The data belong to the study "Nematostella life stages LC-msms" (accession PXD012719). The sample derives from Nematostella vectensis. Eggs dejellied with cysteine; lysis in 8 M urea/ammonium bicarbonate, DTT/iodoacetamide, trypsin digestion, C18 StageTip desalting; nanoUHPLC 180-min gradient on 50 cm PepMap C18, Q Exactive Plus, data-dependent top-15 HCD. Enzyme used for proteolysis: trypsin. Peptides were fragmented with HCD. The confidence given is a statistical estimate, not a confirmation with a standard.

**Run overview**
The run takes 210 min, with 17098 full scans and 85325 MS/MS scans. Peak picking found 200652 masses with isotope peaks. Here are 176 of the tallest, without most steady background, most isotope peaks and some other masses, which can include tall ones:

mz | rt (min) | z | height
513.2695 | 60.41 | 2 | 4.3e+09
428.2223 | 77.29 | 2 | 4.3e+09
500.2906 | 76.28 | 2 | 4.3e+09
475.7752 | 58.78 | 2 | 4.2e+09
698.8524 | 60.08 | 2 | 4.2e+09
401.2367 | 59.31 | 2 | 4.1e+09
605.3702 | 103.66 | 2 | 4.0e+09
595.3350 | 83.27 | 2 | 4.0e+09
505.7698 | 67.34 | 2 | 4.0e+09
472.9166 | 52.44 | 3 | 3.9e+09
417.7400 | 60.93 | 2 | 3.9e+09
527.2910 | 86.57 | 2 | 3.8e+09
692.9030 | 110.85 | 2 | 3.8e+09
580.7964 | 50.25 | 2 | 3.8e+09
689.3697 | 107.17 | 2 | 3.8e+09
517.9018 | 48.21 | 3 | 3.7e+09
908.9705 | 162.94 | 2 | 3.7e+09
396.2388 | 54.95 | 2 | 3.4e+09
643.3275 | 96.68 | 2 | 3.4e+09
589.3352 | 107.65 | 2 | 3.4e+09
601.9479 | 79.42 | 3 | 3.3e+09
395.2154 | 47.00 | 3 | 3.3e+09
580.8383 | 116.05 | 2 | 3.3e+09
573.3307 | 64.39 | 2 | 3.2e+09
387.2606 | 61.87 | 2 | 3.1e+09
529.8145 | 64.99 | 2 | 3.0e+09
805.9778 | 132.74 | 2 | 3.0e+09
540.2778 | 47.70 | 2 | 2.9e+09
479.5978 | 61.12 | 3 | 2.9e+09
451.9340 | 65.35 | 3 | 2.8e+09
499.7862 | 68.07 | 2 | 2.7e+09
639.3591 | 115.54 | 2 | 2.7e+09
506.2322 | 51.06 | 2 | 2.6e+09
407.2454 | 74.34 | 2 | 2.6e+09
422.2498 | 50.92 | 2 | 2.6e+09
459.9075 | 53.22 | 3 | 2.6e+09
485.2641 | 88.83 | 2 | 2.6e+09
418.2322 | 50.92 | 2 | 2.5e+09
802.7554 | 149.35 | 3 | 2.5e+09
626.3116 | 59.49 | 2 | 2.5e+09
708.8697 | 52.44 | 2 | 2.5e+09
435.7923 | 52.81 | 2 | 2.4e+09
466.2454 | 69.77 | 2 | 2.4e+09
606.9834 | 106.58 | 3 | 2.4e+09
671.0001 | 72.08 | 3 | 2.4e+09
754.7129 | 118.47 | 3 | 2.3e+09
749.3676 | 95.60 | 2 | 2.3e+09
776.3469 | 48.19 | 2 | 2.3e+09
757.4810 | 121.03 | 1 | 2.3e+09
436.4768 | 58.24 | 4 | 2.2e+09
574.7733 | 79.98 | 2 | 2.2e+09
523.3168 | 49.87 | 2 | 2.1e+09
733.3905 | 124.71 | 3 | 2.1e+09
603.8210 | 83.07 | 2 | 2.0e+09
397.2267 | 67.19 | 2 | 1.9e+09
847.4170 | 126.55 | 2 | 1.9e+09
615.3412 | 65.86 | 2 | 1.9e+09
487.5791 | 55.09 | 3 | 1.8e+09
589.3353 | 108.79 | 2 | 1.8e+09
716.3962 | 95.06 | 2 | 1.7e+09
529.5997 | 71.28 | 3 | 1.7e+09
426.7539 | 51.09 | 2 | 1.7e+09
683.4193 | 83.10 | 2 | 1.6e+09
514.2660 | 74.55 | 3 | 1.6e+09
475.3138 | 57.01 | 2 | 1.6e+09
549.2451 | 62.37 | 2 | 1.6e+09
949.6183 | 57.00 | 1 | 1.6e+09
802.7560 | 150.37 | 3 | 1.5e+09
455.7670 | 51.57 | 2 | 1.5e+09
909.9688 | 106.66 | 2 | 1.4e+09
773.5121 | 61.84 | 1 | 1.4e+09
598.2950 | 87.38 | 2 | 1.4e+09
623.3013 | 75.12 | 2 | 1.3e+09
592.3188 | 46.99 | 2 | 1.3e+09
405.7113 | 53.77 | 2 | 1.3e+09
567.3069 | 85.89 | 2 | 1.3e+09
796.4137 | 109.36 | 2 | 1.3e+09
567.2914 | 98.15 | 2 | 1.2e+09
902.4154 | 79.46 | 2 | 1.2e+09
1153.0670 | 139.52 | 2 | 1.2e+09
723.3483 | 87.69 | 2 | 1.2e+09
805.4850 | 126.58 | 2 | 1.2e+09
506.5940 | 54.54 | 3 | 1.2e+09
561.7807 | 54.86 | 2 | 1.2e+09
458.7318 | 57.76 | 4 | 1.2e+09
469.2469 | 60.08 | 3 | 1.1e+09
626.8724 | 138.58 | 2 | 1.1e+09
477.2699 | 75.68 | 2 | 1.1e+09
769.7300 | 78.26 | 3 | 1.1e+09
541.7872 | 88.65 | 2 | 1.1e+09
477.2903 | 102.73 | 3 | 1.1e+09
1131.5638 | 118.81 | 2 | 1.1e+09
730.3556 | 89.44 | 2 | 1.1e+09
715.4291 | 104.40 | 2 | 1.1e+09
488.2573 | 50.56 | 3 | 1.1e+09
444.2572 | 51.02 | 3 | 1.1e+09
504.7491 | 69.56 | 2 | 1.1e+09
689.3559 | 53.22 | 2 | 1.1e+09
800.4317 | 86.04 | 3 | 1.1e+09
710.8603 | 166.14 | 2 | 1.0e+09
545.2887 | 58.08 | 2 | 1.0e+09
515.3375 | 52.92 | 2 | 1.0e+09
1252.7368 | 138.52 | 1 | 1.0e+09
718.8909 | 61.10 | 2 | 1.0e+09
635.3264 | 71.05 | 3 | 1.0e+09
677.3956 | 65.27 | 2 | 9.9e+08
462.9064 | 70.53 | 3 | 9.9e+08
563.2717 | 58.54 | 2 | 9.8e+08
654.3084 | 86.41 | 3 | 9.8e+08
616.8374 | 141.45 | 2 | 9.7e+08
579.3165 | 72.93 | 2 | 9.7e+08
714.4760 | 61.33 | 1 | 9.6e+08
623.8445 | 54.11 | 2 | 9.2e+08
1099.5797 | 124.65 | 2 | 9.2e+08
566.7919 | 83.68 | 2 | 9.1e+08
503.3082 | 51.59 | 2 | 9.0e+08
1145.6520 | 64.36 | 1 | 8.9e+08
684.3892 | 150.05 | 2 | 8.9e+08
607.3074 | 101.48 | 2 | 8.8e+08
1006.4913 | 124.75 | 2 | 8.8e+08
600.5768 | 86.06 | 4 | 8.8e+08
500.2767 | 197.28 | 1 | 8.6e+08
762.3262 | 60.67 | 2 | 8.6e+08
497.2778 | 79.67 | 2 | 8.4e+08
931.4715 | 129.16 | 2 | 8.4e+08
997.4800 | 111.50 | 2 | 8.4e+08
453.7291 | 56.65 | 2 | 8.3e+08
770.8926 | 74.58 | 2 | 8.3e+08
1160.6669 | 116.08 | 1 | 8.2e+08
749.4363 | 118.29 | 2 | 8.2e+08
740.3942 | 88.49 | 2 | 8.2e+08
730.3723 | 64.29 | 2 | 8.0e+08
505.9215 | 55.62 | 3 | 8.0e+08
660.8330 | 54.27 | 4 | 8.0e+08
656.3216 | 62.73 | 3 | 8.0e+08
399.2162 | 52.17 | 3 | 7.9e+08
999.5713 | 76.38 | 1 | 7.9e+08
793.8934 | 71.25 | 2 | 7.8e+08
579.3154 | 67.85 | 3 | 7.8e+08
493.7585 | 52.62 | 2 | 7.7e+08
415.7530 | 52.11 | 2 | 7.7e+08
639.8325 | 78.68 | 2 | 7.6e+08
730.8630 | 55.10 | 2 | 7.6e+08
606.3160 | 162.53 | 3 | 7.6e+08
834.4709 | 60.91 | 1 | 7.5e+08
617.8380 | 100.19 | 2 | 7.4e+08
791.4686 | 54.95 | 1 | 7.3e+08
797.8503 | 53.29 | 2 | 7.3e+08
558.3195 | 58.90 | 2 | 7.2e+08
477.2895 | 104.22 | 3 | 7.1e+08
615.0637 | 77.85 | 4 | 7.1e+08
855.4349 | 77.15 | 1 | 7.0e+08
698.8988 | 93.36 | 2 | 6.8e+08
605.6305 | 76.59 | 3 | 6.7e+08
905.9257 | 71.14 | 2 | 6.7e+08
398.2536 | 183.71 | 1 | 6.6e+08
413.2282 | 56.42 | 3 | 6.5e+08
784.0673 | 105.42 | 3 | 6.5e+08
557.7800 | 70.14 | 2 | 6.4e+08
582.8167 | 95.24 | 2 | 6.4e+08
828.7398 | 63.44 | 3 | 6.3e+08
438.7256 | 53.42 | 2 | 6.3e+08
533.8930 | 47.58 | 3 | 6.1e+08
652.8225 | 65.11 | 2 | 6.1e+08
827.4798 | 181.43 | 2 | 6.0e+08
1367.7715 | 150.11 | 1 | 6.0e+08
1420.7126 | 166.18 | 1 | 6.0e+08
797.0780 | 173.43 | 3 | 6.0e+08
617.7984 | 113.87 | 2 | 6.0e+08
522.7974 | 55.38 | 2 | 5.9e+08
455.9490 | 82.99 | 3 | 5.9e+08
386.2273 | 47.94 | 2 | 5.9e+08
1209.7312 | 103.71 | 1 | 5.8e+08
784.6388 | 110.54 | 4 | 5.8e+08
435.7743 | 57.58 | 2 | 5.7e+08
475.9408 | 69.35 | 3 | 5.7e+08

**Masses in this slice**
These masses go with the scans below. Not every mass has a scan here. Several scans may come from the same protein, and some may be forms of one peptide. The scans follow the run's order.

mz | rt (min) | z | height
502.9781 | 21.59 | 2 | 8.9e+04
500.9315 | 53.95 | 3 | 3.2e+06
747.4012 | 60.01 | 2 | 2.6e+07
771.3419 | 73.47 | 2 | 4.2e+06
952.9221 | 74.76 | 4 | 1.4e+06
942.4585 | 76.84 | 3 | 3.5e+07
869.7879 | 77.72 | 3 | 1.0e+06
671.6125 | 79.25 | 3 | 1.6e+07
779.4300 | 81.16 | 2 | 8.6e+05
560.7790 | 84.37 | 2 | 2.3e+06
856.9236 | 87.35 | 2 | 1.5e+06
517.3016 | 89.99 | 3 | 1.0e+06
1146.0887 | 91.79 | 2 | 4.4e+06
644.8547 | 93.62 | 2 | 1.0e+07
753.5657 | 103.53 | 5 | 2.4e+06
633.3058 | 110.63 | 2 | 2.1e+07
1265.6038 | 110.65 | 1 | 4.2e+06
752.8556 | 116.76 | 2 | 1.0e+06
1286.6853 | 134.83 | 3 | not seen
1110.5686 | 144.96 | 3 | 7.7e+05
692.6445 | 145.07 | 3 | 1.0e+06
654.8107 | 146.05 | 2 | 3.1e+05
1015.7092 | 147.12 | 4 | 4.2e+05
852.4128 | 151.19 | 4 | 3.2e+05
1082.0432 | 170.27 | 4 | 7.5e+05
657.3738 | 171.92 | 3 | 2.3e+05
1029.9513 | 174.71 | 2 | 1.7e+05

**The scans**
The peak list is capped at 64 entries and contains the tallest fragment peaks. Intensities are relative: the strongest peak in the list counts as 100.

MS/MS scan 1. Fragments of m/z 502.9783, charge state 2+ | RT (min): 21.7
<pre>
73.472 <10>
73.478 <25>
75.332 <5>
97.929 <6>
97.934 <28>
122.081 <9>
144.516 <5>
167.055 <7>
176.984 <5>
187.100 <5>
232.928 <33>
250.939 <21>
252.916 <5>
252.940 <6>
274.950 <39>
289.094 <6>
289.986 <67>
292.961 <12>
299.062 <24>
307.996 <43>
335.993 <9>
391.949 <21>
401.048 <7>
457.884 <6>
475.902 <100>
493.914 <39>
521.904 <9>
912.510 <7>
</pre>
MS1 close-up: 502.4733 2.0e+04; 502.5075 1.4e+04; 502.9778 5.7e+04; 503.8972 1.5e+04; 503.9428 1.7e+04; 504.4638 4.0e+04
Fragment matches: no ion series assigned
Proposed sequence: unassigned

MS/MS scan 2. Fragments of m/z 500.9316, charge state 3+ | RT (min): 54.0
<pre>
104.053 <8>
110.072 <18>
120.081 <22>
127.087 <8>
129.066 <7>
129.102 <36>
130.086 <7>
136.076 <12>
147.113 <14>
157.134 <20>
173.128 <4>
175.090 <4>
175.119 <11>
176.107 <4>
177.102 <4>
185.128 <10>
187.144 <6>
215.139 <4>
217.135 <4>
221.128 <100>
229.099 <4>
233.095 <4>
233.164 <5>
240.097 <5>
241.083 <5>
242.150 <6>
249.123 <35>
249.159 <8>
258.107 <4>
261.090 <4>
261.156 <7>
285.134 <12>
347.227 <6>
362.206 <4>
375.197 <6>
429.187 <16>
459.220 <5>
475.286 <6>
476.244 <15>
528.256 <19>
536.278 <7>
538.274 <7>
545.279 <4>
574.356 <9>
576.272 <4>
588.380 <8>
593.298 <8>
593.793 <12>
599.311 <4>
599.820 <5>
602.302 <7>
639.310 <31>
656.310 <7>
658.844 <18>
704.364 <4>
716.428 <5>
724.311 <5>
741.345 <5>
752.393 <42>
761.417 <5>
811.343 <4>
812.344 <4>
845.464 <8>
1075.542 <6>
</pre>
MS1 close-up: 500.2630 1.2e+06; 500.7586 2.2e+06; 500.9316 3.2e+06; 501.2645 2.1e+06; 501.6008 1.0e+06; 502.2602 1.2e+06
Fragment matches: 110.07 (imm. H) | 120.08 (imm. F) | 129.10 (y1-H2O) | 130.09 (y1-NH3) | 147.11 (y1) | 285.13 (b2) | 347.23 (y3) | 429.19 (b4) | 475.29 (y4) | 528.26 (b5) | 599.82 (y11-H2O++) | 656.31 (b6) | 716.43 (y6) | 845.46 (y7)
Proposed sequence: HFSGVQEQLQTVK [99%]
Source protein: Prolyl 4-hydroxylase alpha subunit Fe(2+) 2OG dioxygenase domain-containing protein (NEMVEDRAFT_v1g240746, A7RUA0)

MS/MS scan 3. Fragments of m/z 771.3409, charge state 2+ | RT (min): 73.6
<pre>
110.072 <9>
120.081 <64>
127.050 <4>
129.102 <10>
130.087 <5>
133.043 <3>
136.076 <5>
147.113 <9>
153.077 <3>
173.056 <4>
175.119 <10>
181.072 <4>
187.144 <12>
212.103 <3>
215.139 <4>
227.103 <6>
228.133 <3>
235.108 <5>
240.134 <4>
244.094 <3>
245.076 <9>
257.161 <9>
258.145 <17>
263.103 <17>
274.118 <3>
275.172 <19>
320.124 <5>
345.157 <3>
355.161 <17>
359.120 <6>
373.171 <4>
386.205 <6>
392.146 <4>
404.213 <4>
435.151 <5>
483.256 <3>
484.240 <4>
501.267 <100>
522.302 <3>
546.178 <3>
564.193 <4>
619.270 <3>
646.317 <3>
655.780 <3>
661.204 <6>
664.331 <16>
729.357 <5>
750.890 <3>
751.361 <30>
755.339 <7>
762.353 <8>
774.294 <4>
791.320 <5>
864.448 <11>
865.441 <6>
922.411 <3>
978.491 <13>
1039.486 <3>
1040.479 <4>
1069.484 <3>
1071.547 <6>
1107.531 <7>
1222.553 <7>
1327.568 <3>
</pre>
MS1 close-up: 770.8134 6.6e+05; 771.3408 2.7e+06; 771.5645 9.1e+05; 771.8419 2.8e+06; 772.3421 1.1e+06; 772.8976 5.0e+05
Fragment matches: 120.08 (imm. F) | 129.10 (y1-H2O) | 130.09 (y1-NH3) | 136.08 (imm. Y) | 147.11 (y1) | 173.06 (b2) | 227.10 (internal PE) | 228.13 (internal NL) | 235.11 (internal DF-CO) | 244.09 (internal EN) | 245.08 (internal DE) | 257.16 (y2-H2O) | 258.15 (y2-NH3) | 263.10 (internal DF) | 275.17 (y2) | 320.12 (b3) | 355.16 (internal PEQ) | 359.12 (internal DEN) | 386.21 (y3-H2O) | 392.15 (internal FDE) | 404.21 (y3) | 435.15 (b4) | 483.26 (y4-H2O) | 484.24 (y4-NH3) | 501.27 (y4) | 546.18 (b5-H2O) | 564.19 (b5) | 646.32 (y5-H2O) | 661.20 (b6-NH3) | 664.33 (y5) | 751.36 (y6) | 774.29 (b7-NH3) | 791.32 (b7) | 864.45 (y7) | 978.49 (y8) | 1107.53 (y9) | 1222.55 (y10)
Proposed sequence: GDFDENLSYPEQK [99%]
Source protein: Vacuolar protein sorting-associated protein 29 (NEMVEDRAFT_v1g182326, A7RV73)

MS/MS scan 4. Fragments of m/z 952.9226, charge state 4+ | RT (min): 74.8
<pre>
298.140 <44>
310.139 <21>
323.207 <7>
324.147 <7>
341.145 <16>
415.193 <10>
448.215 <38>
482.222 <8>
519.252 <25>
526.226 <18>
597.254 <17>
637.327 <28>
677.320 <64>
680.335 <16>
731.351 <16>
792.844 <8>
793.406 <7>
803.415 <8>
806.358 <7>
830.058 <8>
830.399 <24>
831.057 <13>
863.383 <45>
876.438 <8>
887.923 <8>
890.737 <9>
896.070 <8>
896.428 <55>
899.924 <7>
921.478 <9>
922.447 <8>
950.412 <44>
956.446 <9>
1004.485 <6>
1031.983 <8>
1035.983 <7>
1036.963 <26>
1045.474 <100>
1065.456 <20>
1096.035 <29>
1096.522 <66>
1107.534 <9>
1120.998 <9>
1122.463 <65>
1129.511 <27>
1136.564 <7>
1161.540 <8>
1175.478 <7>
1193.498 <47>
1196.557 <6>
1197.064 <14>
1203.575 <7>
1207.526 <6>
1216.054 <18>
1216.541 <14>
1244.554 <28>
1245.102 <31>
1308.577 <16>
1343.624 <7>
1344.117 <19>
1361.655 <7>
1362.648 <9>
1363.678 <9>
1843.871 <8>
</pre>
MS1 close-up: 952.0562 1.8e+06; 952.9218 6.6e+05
Fragment matches: no ion series assigned
Proposed sequence: unidentified

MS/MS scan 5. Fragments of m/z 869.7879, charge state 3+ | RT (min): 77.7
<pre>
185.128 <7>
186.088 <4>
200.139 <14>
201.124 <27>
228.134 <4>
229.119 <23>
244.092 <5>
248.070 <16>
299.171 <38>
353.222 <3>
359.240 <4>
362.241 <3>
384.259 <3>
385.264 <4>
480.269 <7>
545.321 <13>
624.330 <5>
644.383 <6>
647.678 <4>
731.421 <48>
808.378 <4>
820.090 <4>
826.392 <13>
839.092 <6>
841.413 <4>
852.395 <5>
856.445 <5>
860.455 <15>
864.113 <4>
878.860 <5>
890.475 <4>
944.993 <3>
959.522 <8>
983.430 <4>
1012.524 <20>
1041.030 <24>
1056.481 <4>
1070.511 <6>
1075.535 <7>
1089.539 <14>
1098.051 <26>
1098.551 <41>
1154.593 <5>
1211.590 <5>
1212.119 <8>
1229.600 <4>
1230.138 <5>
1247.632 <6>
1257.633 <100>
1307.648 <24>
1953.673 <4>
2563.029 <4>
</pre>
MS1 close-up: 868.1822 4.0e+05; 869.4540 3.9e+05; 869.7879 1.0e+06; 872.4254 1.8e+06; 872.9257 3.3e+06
Fragment matches: 185.13 (b2) | 299.17 (b3) | 362.24 (y3) | 624.33 (y5) | 1012.52 (y19++) | 1041.03 (y20++) | 1089.54 (y21-NH3++) | 1098.05 (y21++) | 1098.55 (y21++ 13C) | 1154.59 (y22++) | 1307.65 (y12)
Proposed sequence: IANINGPFVSTGKPSPSSIDFDSKK as its M+1 isotope [75%]; IANIN(deam)GPFVSTGKPSPSSIDFDSKK [15%]
Source protein: Prolyl 4-hydroxylase alpha subunit Fe(2+) 2OG dioxygenase domain-containing protein (NEMVEDRAFT_v1g240746, A7RUA0)

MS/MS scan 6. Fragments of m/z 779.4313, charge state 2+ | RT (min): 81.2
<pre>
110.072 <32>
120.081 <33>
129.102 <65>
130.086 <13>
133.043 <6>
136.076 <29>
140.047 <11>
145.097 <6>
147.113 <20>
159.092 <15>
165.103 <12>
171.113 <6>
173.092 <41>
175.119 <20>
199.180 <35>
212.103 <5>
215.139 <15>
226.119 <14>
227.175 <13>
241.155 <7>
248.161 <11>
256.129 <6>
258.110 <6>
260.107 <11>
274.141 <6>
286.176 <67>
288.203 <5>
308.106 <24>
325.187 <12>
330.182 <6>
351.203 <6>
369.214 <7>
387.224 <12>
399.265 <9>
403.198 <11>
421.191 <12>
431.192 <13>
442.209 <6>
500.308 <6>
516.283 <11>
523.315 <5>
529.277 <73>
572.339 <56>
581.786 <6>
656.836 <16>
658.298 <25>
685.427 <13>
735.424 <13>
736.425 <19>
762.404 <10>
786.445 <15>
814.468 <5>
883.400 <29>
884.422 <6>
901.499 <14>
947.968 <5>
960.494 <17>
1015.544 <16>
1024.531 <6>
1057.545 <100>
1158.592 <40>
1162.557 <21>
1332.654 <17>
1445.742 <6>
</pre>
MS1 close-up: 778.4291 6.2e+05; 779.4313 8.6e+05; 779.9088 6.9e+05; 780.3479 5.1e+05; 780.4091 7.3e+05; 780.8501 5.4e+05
Fragment matches: 133.04 (imm. C(cam)) | 145.10 (a2) | 173.09 (b2) | 175.12 (y1) | 286.18 (b3) | 288.20 (y2) | 399.27 (b4) | 500.31 (b5) | 529.28 (y9++) | 960.49 (y8) | 1057.55 (y9) | 1158.59 (y10)
Proposed sequence: TALITPPSQVC(cam)TLR as its M+1 isotope [99%]
Source protein: J domain-containing protein (NEMVEDRAFT_v1g88731, A7RPA9)

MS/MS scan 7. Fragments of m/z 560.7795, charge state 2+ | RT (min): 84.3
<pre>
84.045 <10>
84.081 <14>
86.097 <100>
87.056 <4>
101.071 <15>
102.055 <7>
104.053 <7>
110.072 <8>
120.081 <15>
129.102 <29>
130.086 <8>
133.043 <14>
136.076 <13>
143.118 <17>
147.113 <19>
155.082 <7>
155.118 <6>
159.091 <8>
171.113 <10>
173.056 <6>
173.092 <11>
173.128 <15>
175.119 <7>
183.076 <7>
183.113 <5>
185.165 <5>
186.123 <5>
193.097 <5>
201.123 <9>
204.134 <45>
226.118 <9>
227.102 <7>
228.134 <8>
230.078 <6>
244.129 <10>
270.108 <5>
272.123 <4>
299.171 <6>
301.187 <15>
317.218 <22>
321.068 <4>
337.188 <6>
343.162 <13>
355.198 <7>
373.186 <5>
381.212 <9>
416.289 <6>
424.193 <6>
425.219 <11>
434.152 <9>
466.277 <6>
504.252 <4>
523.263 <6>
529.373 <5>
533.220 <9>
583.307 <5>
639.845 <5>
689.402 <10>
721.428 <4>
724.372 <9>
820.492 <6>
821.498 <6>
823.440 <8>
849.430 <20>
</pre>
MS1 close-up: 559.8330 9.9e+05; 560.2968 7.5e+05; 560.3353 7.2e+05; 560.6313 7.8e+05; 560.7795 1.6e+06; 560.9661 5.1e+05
Fragment matches: 84.08 (imm. K-NH3) | 86.10 (imm. L/I) | 129.10 (y1-H2O) | 130.09 (y1-NH3) | 133.04 (imm. C(cam)) | 147.11 (y1) | 173.06 (b2) | 186.12 (y2-H2O) | 204.13 (y2) | 244.13 (a3) | 272.12 (b3) | 317.22 (y3) | 416.29 (y4) | 425.22 (y7++) | 434.15 (internal C(cam)C(cam)L) | 529.37 (y5) | 533.22 (internal VC(cam)C(cam)L) | 689.40 (y6) | 849.43 (y7)
Proposed sequence: N(deam)GVC(cam)C(cam)LVIGK [98%]
Source protein: Phosphoribosylformylglycinamidine synthase (NEMVEDRAFT_v1g79992, A7RFF5)

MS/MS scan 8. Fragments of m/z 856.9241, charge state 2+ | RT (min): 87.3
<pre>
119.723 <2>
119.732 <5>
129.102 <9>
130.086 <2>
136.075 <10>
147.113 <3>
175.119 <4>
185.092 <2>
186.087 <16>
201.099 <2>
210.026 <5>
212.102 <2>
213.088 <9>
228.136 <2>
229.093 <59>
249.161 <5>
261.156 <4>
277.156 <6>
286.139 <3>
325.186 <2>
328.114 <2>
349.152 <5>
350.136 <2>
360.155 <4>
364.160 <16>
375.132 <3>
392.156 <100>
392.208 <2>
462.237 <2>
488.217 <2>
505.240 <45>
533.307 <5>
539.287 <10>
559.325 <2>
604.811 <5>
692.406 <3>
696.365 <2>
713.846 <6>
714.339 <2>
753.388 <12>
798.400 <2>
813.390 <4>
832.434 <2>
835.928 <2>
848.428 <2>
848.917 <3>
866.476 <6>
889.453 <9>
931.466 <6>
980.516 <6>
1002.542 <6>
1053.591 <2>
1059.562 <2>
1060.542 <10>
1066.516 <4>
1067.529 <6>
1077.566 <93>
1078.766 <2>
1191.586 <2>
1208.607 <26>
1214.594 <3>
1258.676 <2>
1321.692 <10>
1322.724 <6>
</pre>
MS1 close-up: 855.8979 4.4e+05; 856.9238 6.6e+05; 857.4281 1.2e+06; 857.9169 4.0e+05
Fragment matches: 129.10 (y1-H2O) | 130.09 (y1-NH3) | 136.08 (imm. Y) | 147.11 (y1) | 201.10 (a2) | 212.10 (internal PN) | 228.14 (internal NI) | 229.09 (b2) | 249.16 (internal YL-CO) | 277.16 (internal YL) | 325.19 (internal PNI) | 364.16 (a3) | 375.13 (b3-NH3) | 392.16 (b3) | 488.22 (b4-NH3) | 505.24 (b4) | 533.31 (y5) | 539.29 (y10++) | 604.81 (y11++) | 696.37 (y6) | 753.39 (y7) | 798.40 (y14-NH3++) | 866.48 (y8) | 980.52 (y9) | 1059.56 (y10-H2O) | 1060.54 (y10-NH3) | 1077.57 (y10) | 1191.59 (y11-NH3) | 1208.61 (y11) | 1321.69 (y12)
Proposed sequence: (carb)-GQYLMPNIGYGSNKK [90%]
Source protein: 60S ribosomal protein L32 (NEMVEDRAFT_v1g240738, A7RU93)

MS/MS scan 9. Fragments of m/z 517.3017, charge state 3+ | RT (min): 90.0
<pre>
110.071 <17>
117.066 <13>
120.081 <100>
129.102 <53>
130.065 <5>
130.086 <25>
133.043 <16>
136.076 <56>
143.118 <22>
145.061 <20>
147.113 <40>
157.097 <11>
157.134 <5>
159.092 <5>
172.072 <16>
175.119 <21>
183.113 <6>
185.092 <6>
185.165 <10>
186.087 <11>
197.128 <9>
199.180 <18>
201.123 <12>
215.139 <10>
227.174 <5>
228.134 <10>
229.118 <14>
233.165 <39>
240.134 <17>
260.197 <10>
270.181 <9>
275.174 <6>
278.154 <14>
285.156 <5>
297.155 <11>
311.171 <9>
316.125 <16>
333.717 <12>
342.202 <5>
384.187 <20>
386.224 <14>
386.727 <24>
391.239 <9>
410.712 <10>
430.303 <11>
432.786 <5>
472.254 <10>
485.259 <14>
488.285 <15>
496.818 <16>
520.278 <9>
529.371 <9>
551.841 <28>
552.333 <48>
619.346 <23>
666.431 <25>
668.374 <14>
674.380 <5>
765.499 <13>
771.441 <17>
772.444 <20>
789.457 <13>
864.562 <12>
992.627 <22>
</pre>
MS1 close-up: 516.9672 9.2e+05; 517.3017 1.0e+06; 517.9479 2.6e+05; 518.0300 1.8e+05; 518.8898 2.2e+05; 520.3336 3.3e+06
Fragment matches: 110.07 (imm. H) | 117.07 (a2) | 129.10 (y1-H2O) | 130.09 (y1-NH3) | 145.06 (b2) | 147.11 (y1) | 228.13 (internal GAV) | 260.20 (y2) | 270.18 (internal AVV) | 285.16 (internal NGI) | 316.13 (b4) | 333.72 (y6++) | 430.30 (y4) | 432.79 (y8++) | 496.82 (y10++) | 529.37 (y5) | 552.33 (y11-NH3++) | 666.43 (y6) | 765.50 (y7) | 864.56 (y8) | 992.63 (y10)
Proposed sequence: SGNGIQGAVVHVLGIK as its M+1 isotope [99%]
Source protein: Peptidase M14 domain-containing protein (NEMVEDRAFT_v1g50259, A7S4K6)

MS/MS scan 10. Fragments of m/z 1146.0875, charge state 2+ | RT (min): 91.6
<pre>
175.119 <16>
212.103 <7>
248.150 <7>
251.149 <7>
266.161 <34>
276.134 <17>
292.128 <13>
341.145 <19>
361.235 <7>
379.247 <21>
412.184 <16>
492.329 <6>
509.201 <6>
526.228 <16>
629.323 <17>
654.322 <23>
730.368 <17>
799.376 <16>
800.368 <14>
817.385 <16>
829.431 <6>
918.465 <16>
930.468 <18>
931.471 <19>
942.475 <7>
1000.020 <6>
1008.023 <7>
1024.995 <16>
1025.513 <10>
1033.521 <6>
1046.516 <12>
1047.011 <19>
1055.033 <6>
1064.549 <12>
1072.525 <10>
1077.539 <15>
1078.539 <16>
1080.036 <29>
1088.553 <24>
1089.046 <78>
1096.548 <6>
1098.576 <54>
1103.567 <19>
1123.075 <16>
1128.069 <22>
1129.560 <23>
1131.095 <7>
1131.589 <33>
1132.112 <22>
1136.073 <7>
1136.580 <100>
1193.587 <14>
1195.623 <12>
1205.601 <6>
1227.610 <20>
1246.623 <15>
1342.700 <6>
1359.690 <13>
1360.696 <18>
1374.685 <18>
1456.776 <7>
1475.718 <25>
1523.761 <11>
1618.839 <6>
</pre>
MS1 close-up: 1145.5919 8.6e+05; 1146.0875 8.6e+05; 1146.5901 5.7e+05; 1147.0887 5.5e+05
Fragment matches: 175.12 (y1) | 629.32 (y5) | 730.37 (y6) | 829.43 (y7) | 1046.52 (y18++) | 1047.01 (y18++ 13C) | 1064.55 (b9) | 1098.58 (y10) | 1193.59 (b10) | 1227.61 (y11) | 1374.69 (y12) | 1475.72 (y13)
Proposed sequence: KAPEYNLTFEPTAVTPIEDR [90%]
Source protein: Phosphoribosylformylglycinamidine synthase (NEMVEDRAFT_v1g79992, A7RFF5)

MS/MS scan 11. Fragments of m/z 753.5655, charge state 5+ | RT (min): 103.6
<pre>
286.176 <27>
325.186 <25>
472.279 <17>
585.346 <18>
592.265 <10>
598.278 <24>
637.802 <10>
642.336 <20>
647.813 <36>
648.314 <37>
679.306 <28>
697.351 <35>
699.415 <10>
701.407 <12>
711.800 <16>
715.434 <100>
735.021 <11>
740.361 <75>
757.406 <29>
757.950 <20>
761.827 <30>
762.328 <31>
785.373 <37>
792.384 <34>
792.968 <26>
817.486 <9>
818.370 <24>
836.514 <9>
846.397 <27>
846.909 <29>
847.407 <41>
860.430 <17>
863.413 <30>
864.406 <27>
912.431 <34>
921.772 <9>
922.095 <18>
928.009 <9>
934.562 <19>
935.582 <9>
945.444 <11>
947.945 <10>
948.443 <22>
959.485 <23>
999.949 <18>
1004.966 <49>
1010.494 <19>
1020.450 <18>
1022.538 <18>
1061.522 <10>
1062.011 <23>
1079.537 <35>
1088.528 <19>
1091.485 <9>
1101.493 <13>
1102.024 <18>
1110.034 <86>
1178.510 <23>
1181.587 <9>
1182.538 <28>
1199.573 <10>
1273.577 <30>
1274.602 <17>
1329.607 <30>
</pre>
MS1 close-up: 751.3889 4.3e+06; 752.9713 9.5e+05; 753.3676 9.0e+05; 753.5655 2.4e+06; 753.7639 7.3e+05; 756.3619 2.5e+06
Fragment matches: 286.18 (b3) | 325.19 (internal PLN) | 740.36 (y19+++) | 846.91 (y14++) | 847.41 (y14++ 13C) | 912.43 (y15++) | 921.77 (y25+++) | 947.95 (y16++) | 948.44 (y16++ 13C) | 959.49 (y26+++) | 1004.97 (y17++) | 1061.52 (y18++) | 1079.54 (b10-NH3) | 1110.03 (y19++) | 1273.58 (y11)
Proposed sequence: TLAMANFHLPGDAGFPLNAMYQKPANKQEADNMR as its M+2 isotope [75%]; TLAMAN(deam)FHLPGDAGFPLNAMYQKPANKQEADNMR as its M+1 isotope [10%]
Source protein: Actin-related protein 2/3 complex subunit 3 (NEMVEDRAFT_v1g235176, A7SA67)

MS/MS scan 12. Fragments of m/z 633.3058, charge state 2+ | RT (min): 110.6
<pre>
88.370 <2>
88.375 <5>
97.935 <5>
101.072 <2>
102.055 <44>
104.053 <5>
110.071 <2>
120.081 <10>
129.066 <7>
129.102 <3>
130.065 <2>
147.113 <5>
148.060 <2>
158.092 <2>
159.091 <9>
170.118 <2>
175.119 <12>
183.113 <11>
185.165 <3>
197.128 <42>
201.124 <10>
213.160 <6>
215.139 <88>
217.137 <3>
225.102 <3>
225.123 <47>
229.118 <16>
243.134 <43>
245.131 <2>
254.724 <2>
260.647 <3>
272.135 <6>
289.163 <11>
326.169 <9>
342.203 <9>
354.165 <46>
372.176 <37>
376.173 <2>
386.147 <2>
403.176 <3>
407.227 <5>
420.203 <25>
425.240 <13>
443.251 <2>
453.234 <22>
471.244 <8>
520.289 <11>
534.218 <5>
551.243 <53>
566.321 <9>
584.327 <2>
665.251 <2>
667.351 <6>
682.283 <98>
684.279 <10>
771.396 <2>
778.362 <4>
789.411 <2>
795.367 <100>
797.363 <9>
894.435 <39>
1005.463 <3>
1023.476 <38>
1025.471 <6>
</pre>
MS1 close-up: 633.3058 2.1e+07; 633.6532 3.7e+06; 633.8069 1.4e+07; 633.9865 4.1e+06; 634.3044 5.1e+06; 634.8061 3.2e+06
Fragment matches: 102.06 (a1) | 104.05 (imm. M) | 158.09 (y1-NH3) | 175.12 (y1) | 185.17 (internal VL-CO) | 201.12 (internal EV-CO) | 213.16 (internal VL) | 215.14 (a2) | 217.14 (internal LM-CO) | 225.12 (b2-H2O) | 229.12 (internal EV) | 243.13 (b2) | 245.13 (internal LM) | 272.14 (y2-NH3) | 289.16 (y2) | 342.20 (internal LEV) | 354.17 (b3-H2O) | 372.18 (b3) | 376.17 (internal LMM) | 403.18 (y3-NH3) | 420.20 (y3) | 443.25 (a4) | 453.23 (b4-H2O) | 471.24 (b4) | 534.22 (y4-NH3) | 551.24 (y4) | 566.32 (b5-H2O) | 584.33 (b5) | 665.25 (y5-NH3) | 682.28 (y5) | 795.37 (y6) | 894.44 (y7) | 1005.46 (y8-H2O) | 1023.48 (y8)
Proposed sequence: ELEVLMMMNR [99%]
Source protein: 60S ribosomal protein L32 (NEMVEDRAFT_v1g240738, A7RU93)

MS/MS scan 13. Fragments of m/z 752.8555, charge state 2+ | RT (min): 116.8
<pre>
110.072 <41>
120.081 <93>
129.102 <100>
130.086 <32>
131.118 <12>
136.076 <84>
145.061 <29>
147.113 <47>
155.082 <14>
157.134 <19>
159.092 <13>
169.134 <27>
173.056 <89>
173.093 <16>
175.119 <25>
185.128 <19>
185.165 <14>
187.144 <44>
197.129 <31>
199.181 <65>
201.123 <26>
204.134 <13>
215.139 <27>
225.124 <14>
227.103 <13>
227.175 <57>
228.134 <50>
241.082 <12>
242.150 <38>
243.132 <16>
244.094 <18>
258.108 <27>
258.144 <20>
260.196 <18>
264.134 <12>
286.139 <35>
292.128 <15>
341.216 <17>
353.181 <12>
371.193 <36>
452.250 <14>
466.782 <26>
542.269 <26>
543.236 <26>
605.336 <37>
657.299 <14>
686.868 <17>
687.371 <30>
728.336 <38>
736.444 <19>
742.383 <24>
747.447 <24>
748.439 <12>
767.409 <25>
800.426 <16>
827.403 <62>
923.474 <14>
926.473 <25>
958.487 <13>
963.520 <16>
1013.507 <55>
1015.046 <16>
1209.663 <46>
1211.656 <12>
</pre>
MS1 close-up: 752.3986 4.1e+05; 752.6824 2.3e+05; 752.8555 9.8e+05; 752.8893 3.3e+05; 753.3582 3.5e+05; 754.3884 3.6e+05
Fragment matches: 120.08 (imm. F) | 136.08 (imm. Y) | 155.08 (b2-H2O) | 173.09 (b2) | 175.12 (y1) | 286.14 (internal VAD) | 292.13 (internal GFS) | 542.27 (y4) | 657.30 (y5) | 728.34 (y6) | 827.40 (y7) | 926.47 (y8) | 1013.51 (y9)
Proposed sequence: ATDGFSVVADYFGR [99%]
Source protein: RING-type domain-containing protein (NEMVEDRAFT_v1g208260, A7S847)

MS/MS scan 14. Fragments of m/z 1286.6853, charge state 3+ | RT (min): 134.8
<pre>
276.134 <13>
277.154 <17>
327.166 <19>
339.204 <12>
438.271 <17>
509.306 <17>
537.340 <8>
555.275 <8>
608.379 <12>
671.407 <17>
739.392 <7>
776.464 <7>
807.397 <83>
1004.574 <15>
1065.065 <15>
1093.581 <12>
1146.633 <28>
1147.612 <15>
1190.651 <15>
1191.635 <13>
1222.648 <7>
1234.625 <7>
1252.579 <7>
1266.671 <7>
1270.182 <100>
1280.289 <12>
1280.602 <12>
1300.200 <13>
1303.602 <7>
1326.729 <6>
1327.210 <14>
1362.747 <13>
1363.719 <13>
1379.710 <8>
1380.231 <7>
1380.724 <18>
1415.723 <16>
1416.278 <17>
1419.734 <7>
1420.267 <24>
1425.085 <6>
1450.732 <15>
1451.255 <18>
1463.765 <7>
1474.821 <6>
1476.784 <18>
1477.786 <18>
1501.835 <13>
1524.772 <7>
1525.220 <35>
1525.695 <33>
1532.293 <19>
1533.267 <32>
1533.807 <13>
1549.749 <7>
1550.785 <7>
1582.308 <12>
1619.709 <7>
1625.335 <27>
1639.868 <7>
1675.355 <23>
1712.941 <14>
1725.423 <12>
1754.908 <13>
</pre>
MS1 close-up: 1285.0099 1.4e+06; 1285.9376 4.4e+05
Fragment matches: 509.31 (b6) | 608.38 (b7) | 776.46 (b9-H2O) | 1146.63 (y11) | 1379.71 (y25++) | 1450.73 (y27++) | 1532.29 (y28++) | 1625.34 (y30++) | 1712.94 (y16)
Proposed sequence: APGALVVSVYAAC(cam)PDVC(cam)LTVTPDLKLPGGNGTLLYVR as its M+1 isotope [30%]; APGALVVSVYAAC(cam)PDVC(cam)LTVTPDLKLPGGN(deam)GTLLYVR [25%]
Source protein: Phosphoribosylformylglycinamidine synthase (NEMVEDRAFT_v1g79992, A7RFF5), if the peptide is right

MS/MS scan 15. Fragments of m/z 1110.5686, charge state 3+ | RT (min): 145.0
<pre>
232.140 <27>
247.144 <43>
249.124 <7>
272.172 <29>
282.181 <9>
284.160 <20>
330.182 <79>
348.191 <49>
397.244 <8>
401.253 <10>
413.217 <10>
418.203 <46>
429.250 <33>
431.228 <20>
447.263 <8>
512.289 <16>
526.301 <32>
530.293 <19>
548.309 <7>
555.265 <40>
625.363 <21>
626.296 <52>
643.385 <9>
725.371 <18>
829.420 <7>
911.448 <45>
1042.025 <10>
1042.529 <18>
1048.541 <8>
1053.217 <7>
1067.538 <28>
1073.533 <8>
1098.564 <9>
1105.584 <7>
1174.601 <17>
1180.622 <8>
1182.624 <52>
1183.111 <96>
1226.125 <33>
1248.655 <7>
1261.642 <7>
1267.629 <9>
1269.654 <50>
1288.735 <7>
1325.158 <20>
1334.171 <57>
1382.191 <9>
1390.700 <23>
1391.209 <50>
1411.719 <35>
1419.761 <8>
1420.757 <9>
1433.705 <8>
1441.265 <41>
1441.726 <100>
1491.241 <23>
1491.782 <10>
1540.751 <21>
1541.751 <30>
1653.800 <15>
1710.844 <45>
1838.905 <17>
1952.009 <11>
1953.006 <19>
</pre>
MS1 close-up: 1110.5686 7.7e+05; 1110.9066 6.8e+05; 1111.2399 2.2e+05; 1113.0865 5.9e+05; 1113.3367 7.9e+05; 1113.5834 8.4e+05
Fragment matches: 232.14 (y2) | 247.14 (b2) | 282.18 (internal PAL) | 330.18 (b3-H2O) | 348.19 (b3) | 418.20 (y4) | 429.25 (b4-H2O) | 447.26 (b4) | 530.29 (b5-H2O) | 548.31 (b5) | 555.27 (y5) | 626.30 (y6) | 643.39 (b6-H2O) | 725.37 (y7) | 911.45 (y8) | 1042.03 (y20++) | 1042.53 (y20++ 13C) | 1067.54 (y10) | 1098.56 (y21++) | 1180.62 (y11) | 1182.62 (y23++) | 1226.13 (y24++) | 1269.65 (y25++) | 1325.16 (y26-H2O++) | 1334.17 (y26++) | 1382.19 (y27-NH3++) | 1390.70 (y27++) | 1391.21 (y27++ 13C) | 1411.72 (y14) | 1540.75 (y15) | 1541.75 (y15 13C) | 1710.84 (y17) | 1838.91 (y18) | 1952.01 (y19) | 1953.01 (y19 13C)
Proposed sequence: FVTVTIESSPALMLQGLEGSSLGVWVAHGEGR as its M+2 isotope [99%]
Source protein: Phosphoribosylformylglycinamidine synthase (NEMVEDRAFT_v1g79992, A7RFF5)

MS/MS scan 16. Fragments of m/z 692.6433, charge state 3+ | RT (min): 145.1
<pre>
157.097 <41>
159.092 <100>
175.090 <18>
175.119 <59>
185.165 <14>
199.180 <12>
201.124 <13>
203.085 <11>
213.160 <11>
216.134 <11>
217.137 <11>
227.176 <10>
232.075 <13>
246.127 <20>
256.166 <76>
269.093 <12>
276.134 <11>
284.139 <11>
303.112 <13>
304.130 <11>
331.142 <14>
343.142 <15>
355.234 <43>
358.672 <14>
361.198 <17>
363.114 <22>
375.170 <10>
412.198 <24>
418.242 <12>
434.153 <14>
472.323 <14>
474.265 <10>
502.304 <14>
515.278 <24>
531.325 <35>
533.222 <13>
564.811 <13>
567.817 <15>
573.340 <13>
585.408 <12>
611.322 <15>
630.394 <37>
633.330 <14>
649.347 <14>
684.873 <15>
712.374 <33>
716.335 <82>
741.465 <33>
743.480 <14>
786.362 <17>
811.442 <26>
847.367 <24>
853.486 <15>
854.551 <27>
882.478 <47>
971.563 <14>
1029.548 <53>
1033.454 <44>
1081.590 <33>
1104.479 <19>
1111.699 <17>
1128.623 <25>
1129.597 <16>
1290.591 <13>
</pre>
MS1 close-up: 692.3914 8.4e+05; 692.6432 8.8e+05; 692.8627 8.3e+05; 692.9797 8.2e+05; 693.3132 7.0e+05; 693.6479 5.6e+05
Fragment matches: 159.09 (imm. W) | 175.12 (y1) | 358.67 (y5++) | 361.20 (y2) | 375.17 (b3) | 412.20 (internal PWQ) | 716.34 (y5) | 786.36 (b6) | 847.37 (y6) | 1033.45 (y7)
Proposed sequence: C(cam)TLPWQWAWMPEEWR [90%]
Source protein: Phosphoribosylformylglycinamidine synthase (NEMVEDRAFT_v1g79992, A7RFF5)

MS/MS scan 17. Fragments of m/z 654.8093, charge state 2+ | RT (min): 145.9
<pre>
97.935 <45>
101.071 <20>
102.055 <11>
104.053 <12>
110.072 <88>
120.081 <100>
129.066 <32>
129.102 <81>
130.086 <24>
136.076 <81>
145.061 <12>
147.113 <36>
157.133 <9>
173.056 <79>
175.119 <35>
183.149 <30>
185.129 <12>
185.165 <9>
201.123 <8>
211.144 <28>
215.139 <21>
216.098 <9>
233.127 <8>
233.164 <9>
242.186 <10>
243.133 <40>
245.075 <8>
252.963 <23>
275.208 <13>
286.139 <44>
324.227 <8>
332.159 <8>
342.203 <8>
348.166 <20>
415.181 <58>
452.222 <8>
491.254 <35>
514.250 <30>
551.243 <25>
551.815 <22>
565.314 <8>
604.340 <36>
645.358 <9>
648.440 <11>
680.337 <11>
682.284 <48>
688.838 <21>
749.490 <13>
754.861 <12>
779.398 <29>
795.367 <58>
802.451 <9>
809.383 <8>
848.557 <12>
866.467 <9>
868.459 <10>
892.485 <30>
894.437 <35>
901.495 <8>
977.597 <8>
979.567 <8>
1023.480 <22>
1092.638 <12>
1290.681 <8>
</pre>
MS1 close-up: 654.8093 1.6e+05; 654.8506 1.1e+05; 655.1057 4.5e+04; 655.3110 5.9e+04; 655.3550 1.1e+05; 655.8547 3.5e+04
Against scan 12, this peptide measures about 43.01 Da heavier. The peaks in common include that scan's y1, y4, y5, y6, y7 and y8. Shifted by that mass: scan 12's b2 to 286.14, b3 to 415.18, b4 to 514.25.
Fragment matches: 102.06 (imm. E) | 104.05 (imm. M) | 145.06 (a1) | 173.06 (b1) | 175.12 (y1) | 286.14 (b2) | 342.20 (internal LEV) | 415.18 (b3) | 514.25 (b4) | 551.24 (y4) | 682.28 (y5) | 795.37 (y6) | 894.44 (y7) | 1023.48 (y8)
Proposed sequence: (carb)-ELEVLMMMNR [90%]
Source protein: 60S ribosomal protein L32 (NEMVEDRAFT_v1g240738, A7RU93)

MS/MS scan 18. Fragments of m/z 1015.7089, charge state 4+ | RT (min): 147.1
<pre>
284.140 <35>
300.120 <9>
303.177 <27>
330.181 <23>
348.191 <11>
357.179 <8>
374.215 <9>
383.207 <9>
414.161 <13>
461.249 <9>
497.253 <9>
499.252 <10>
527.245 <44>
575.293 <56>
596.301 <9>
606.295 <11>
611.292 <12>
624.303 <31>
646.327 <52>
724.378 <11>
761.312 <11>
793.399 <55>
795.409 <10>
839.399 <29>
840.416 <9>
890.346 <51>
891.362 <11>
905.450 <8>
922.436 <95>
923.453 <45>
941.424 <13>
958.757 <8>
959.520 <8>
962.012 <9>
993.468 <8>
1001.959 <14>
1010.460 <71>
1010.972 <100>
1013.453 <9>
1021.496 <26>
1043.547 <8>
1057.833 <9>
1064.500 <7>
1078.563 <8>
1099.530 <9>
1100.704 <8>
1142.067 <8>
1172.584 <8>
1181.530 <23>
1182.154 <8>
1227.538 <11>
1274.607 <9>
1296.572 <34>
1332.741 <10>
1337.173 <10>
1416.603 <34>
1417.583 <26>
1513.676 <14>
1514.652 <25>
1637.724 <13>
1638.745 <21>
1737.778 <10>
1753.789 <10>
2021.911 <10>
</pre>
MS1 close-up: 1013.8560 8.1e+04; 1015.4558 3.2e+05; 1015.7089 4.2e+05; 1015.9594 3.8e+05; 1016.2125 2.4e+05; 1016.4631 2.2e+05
Fragment matches: 284.14 (internal PW) | 300.12 (internal PSD) | 303.18 (y3) | 330.18 (b3-H2O) | 348.19 (b3) | 374.22 (y4) | 383.21 (internal PWV) | 414.16 (internal PSDN) | 461.25 (y5) | 497.25 (internal PWVN) | 527.25 (internal PSDNI) | 575.29 (y6) | 606.30 (b5-H2O) | 611.29 (internal PWVNN) | 624.30 (b5) | 646.33 (y7) | 724.38 (internal PWVNNL) | 793.40 (y8) | 922.44 (y9) | 1001.96 (y18-NH3++) | 1010.46 (y18++) | 1010.97 (precursor-H2O++++) | 1013.45 (b8) | 1021.50 (y10) | 1181.53 (y11) | 1296.57 (y12) | 1513.68 (b13) | 1514.65 (y28-H2O++) | 1637.72 (y15) | 2021.91 (b18-H2O)
Proposed sequence: FSLFEPYEGGQEEPSDNIPWVNNLDC(cam)VEFANSAAGR as its M+1 isotope [80%]; FSLFEPYEGGQEEPSDN(deam)IPWVNNLDC(cam)VEFANSAAGR [5%]
Source protein: Prolyl 4-hydroxylase alpha subunit Fe(2+) 2OG dioxygenase domain-containing protein (NEMVEDRAFT_v1g240746, A7RUA0)

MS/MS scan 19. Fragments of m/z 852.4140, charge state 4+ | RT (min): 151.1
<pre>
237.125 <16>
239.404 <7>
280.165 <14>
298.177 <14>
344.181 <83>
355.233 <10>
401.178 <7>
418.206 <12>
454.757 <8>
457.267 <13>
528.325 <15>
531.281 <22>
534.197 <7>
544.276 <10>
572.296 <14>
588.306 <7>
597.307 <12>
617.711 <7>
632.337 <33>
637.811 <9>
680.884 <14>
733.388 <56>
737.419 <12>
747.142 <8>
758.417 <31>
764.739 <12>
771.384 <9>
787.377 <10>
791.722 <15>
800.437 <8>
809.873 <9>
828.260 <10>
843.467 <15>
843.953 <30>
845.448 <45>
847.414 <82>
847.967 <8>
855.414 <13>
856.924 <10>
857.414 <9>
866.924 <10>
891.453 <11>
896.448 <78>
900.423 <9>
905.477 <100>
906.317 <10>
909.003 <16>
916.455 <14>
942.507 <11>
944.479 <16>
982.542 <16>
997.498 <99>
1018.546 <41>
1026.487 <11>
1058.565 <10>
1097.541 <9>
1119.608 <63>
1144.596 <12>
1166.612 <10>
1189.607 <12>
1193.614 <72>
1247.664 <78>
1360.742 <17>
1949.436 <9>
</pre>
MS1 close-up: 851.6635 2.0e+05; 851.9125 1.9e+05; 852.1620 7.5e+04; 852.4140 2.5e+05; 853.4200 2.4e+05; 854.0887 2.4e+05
Fragment matches: no ion series assigned
Proposed sequence: unknown

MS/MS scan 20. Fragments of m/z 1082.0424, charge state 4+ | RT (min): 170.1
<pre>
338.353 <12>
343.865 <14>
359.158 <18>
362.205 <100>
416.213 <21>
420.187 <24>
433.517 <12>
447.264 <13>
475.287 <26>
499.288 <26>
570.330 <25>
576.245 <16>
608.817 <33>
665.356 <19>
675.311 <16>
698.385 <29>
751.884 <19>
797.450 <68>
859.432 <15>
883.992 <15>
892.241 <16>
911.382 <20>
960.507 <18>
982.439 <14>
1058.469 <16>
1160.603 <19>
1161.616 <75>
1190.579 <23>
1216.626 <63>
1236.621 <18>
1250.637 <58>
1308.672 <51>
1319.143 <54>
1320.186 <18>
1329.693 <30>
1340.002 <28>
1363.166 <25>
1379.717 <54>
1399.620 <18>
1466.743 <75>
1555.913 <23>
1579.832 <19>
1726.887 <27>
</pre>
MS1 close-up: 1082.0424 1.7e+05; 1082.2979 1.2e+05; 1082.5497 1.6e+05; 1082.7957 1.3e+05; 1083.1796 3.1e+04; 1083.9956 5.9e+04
Fragment matches: 359.16 (internal TQE) | 362.21 (y3) | 420.19 (internal YQQ) | 475.29 (y4) | 499.29 (b6) | 570.33 (b7) | 698.39 (b8) | 797.45 (b9) | 960.51 (b10) | 1161.62 (y10) | 1216.63 (b12) | 1308.67 (y11) | 1319.14 (y23++) | 1329.69 (b13) | 1379.72 (y12) | 1466.74 (y13) | 1579.83 (y14) | 1726.89 (y15)
Proposed sequence: LGGSALAQVYQQIGDVSPDMDNPQLFISAFNTTQELLSQK as its M+1 isotope [90%]
Source protein: Phosphoribosylformylglycinamidine synthase (NEMVEDRAFT_v1g79992, A7RFF5)

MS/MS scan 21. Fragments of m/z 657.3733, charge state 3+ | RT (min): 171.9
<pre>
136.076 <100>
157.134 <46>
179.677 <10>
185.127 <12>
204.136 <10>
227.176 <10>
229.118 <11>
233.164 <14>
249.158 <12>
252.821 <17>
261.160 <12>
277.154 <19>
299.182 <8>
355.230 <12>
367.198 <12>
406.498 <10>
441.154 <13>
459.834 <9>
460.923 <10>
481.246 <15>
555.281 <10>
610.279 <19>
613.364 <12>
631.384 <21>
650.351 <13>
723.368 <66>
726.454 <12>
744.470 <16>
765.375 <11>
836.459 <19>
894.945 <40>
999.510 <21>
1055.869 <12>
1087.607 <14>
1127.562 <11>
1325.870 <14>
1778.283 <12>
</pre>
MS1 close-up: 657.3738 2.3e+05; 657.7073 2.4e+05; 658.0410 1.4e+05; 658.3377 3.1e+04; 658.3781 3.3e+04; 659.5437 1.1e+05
Fragment matches: 136.08 (imm. Y) | 204.14 (y2) | 227.18 (internal IL) | 249.16 (internal IY-CO) | 277.15 (internal IY) | 355.23 (b3) | 367.20 (y3) | 481.25 (y4) | 555.28 (y9-H2O++) | 610.28 (y5) | 613.36 (b5-H2O) | 631.38 (b5) | 723.37 (y6) | 726.45 (b6-H2O) | 744.47 (b6) | 836.46 (y7) | 999.51 (y8) | 1127.56 (y9)
Proposed sequence: QILIYLVQYLLENYGK [99%]
Source protein: Peptidase M14 domain-containing protein (NEMVEDRAFT_v1g50259, A7S4K6)

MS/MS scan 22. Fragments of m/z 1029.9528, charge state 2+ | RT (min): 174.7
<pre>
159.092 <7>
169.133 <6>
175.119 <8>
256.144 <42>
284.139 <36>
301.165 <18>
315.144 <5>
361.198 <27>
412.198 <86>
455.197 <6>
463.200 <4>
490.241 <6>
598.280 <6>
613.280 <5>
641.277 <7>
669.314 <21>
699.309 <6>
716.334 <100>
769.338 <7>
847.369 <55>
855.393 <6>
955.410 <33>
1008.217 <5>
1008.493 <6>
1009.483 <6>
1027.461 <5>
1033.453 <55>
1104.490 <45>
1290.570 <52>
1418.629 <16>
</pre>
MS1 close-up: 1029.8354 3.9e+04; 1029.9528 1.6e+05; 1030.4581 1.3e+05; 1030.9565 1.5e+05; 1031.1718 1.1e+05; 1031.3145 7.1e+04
Compared with scan 16, the neutral mass is about 17.02 Da lighter. The peaks in common include that scan's y1, y2, y5, y6 and y7. Shifted by that mass: that scan's b6 to 769.34.
Fragment matches: 159.09 (imm. W) | 175.12 (y1) | 256.14 (internal PW-CO) | 284.14 (internal PW) | 315.14 (internal WQ) | 361.20 (y2) | 412.20 (internal PWQ) | 455.20 (b4) | 490.24 (y3) | 598.28 (internal PWQW) | 613.28 (a5) | 641.28 (b5) | 669.31 (internal PWQWA) | 699.31 (y5-NH3) | 716.33 (y5) | 769.34 (b6) | 847.37 (y6) | 855.39 (internal PWQWAW) | 955.41 (b7) | 1033.45 (y7) | 1104.49 (y8) | 1290.57 (y9) | 1418.63 (y10)
Proposed sequence: C(pyrocam)TLPWQWAWMPEEWR [70%]
Source protein: Phosphoribosylformylglycinamidine synthase (NEMVEDRAFT_v1g79992, A7RFF5), if the peptide is right

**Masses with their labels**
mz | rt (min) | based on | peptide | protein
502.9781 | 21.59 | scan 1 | unlabelled | -
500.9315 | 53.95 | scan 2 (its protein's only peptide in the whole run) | HFSGVQEQLQTVK | Prolyl 4-hydroxylase alpha subunit Fe(2+) 2OG dioxygenase domain-containing protein (A7RUA0) (rests on one peptide)
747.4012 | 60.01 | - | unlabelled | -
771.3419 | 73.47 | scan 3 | GDFDENLSYPEQK | Vacuolar protein sorting-associated protein 29 (A7RV73)
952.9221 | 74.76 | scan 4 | unlabelled | -
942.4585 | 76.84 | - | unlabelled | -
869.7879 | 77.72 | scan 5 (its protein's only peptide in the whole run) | IANINGPFVSTGKPSPSSIDFDSKK as its M+1 isotope (uncertain) | Prolyl 4-hydroxylase alpha subunit Fe(2+) 2OG dioxygenase domain-containing protein (A7RUA0) (rests on one peptide)
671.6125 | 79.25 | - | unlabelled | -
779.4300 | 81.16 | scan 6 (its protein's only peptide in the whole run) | TALITPPSQVC(cam)TLR as its M+1 isotope | J domain-containing protein (A7RPA9) (rests on one peptide)
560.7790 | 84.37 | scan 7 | N(deam)GVC(cam)C(cam)LVIGK | Phosphoribosylformylglycinamidine synthase (A7RFF5)
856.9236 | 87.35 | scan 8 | (carb)-GQYLMPNIGYGSNKK | 60S ribosomal protein L32 (A7RU93)
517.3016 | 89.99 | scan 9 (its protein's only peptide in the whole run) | SGNGIQGAVVHVLGIK as its M+1 isotope | Peptidase M14 domain-containing protein (A7S4K6) (rests on one peptide)
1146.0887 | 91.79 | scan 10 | KAPEYNLTFEPTAVTPIEDR | Phosphoribosylformylglycinamidine synthase (A7RFF5)
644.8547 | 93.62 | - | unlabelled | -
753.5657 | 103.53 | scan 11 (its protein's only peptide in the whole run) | TLAMANFHLPGDAGFPLNAMYQKPANKQEADNMR as its M+2 isotope (uncertain) | Actin-related protein 2/3 complex subunit 3 (A7SA67) (rests on one peptide)
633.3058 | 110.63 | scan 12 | ELEVLMMMNR | 60S ribosomal protein L32 (A7RU93)
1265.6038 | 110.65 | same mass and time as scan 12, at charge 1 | ELEVLMMMNR | 60S ribosomal protein L32 (A7RU93)
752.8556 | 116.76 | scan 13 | ATDGFSVVADYFGR | RING-type domain-containing protein (A7S847)
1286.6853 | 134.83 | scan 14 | APGALVVSVYAAC(cam)PDVC(cam)LTVTPDLKLPGGNGTLLYVR as its M+1 isotope (only a guess) | Phosphoribosylformylglycinamidine synthase (A7RFF5), if the peptide is right
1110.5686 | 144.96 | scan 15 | FVTVTIESSPALMLQGLEGSSLGVWVAHGEGR as its M+2 isotope | Phosphoribosylformylglycinamidine synthase (A7RFF5)
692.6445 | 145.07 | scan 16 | C(cam)TLPWQWAWMPEEWR | Phosphoribosylformylglycinamidine synthase (A7RFF5)
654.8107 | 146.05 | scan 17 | (carb)-ELEVLMMMNR | 60S ribosomal protein L32 (A7RU93)
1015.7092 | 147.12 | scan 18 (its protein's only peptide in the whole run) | FSLFEPYEGGQEEPSDNIPWVNNLDC(cam)VEFANSAAGR as its M+1 isotope (uncertain) | Prolyl 4-hydroxylase alpha subunit Fe(2+) 2OG dioxygenase domain-containing protein (A7RUA0) (rests on one peptide)
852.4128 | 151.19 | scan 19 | unlabelled | -
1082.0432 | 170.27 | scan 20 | LGGSALAQVYQQIGDVSPDMDNPQLFISAFNTTQELLSQK as its M+1 isotope | Phosphoribosylformylglycinamidine synthase (A7RFF5)
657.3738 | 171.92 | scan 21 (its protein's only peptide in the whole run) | QILIYLVQYLLENYGK | Peptidase M14 domain-containing protein (A7S4K6) (rests on one peptide)
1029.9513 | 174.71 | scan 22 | C(pyrocam)TLPWQWAWMPEEWR (uncertain) | Phosphoribosylformylglycinamidine synthase (A7RFF5), if the peptide is right

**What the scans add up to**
- Scans 2, 5 and 18: 3 peptides of Prolyl 4-hydroxylase alpha subunit Fe(2+) 2OG dioxygenase domain-containing protein (NEMVEDRAFT_v1g240746, A7RUA0). These scans cover residues 98-133, 267-291 and 491-503 of its 627 residues.
- Scans 7, 10, 15, 16 and 20: 5 peptides of Phosphoribosylformylglycinamidine synthase (NEMVEDRAFT_v1g79992, A7RFF5). These scans cover residues 883-922, 996-1005, 1064-1083, 1226-1257 and 1321-1335 of its 1358 residues. Scans 14 and 22 may belong here too.
- Scans 8, 12 and 17: 2 peptides of 60S ribosomal protein L32 (NEMVEDRAFT_v1g240738, A7RU93). These scans cover residues 49-63 and 82-91 of its 133 residues.
- Scans 9 and 21: 2 peptides of Peptidase M14 domain-containing protein (NEMVEDRAFT_v1g50259, A7S4K6). These scans cover residues 70-85 and 306-321 of its 1316 residues.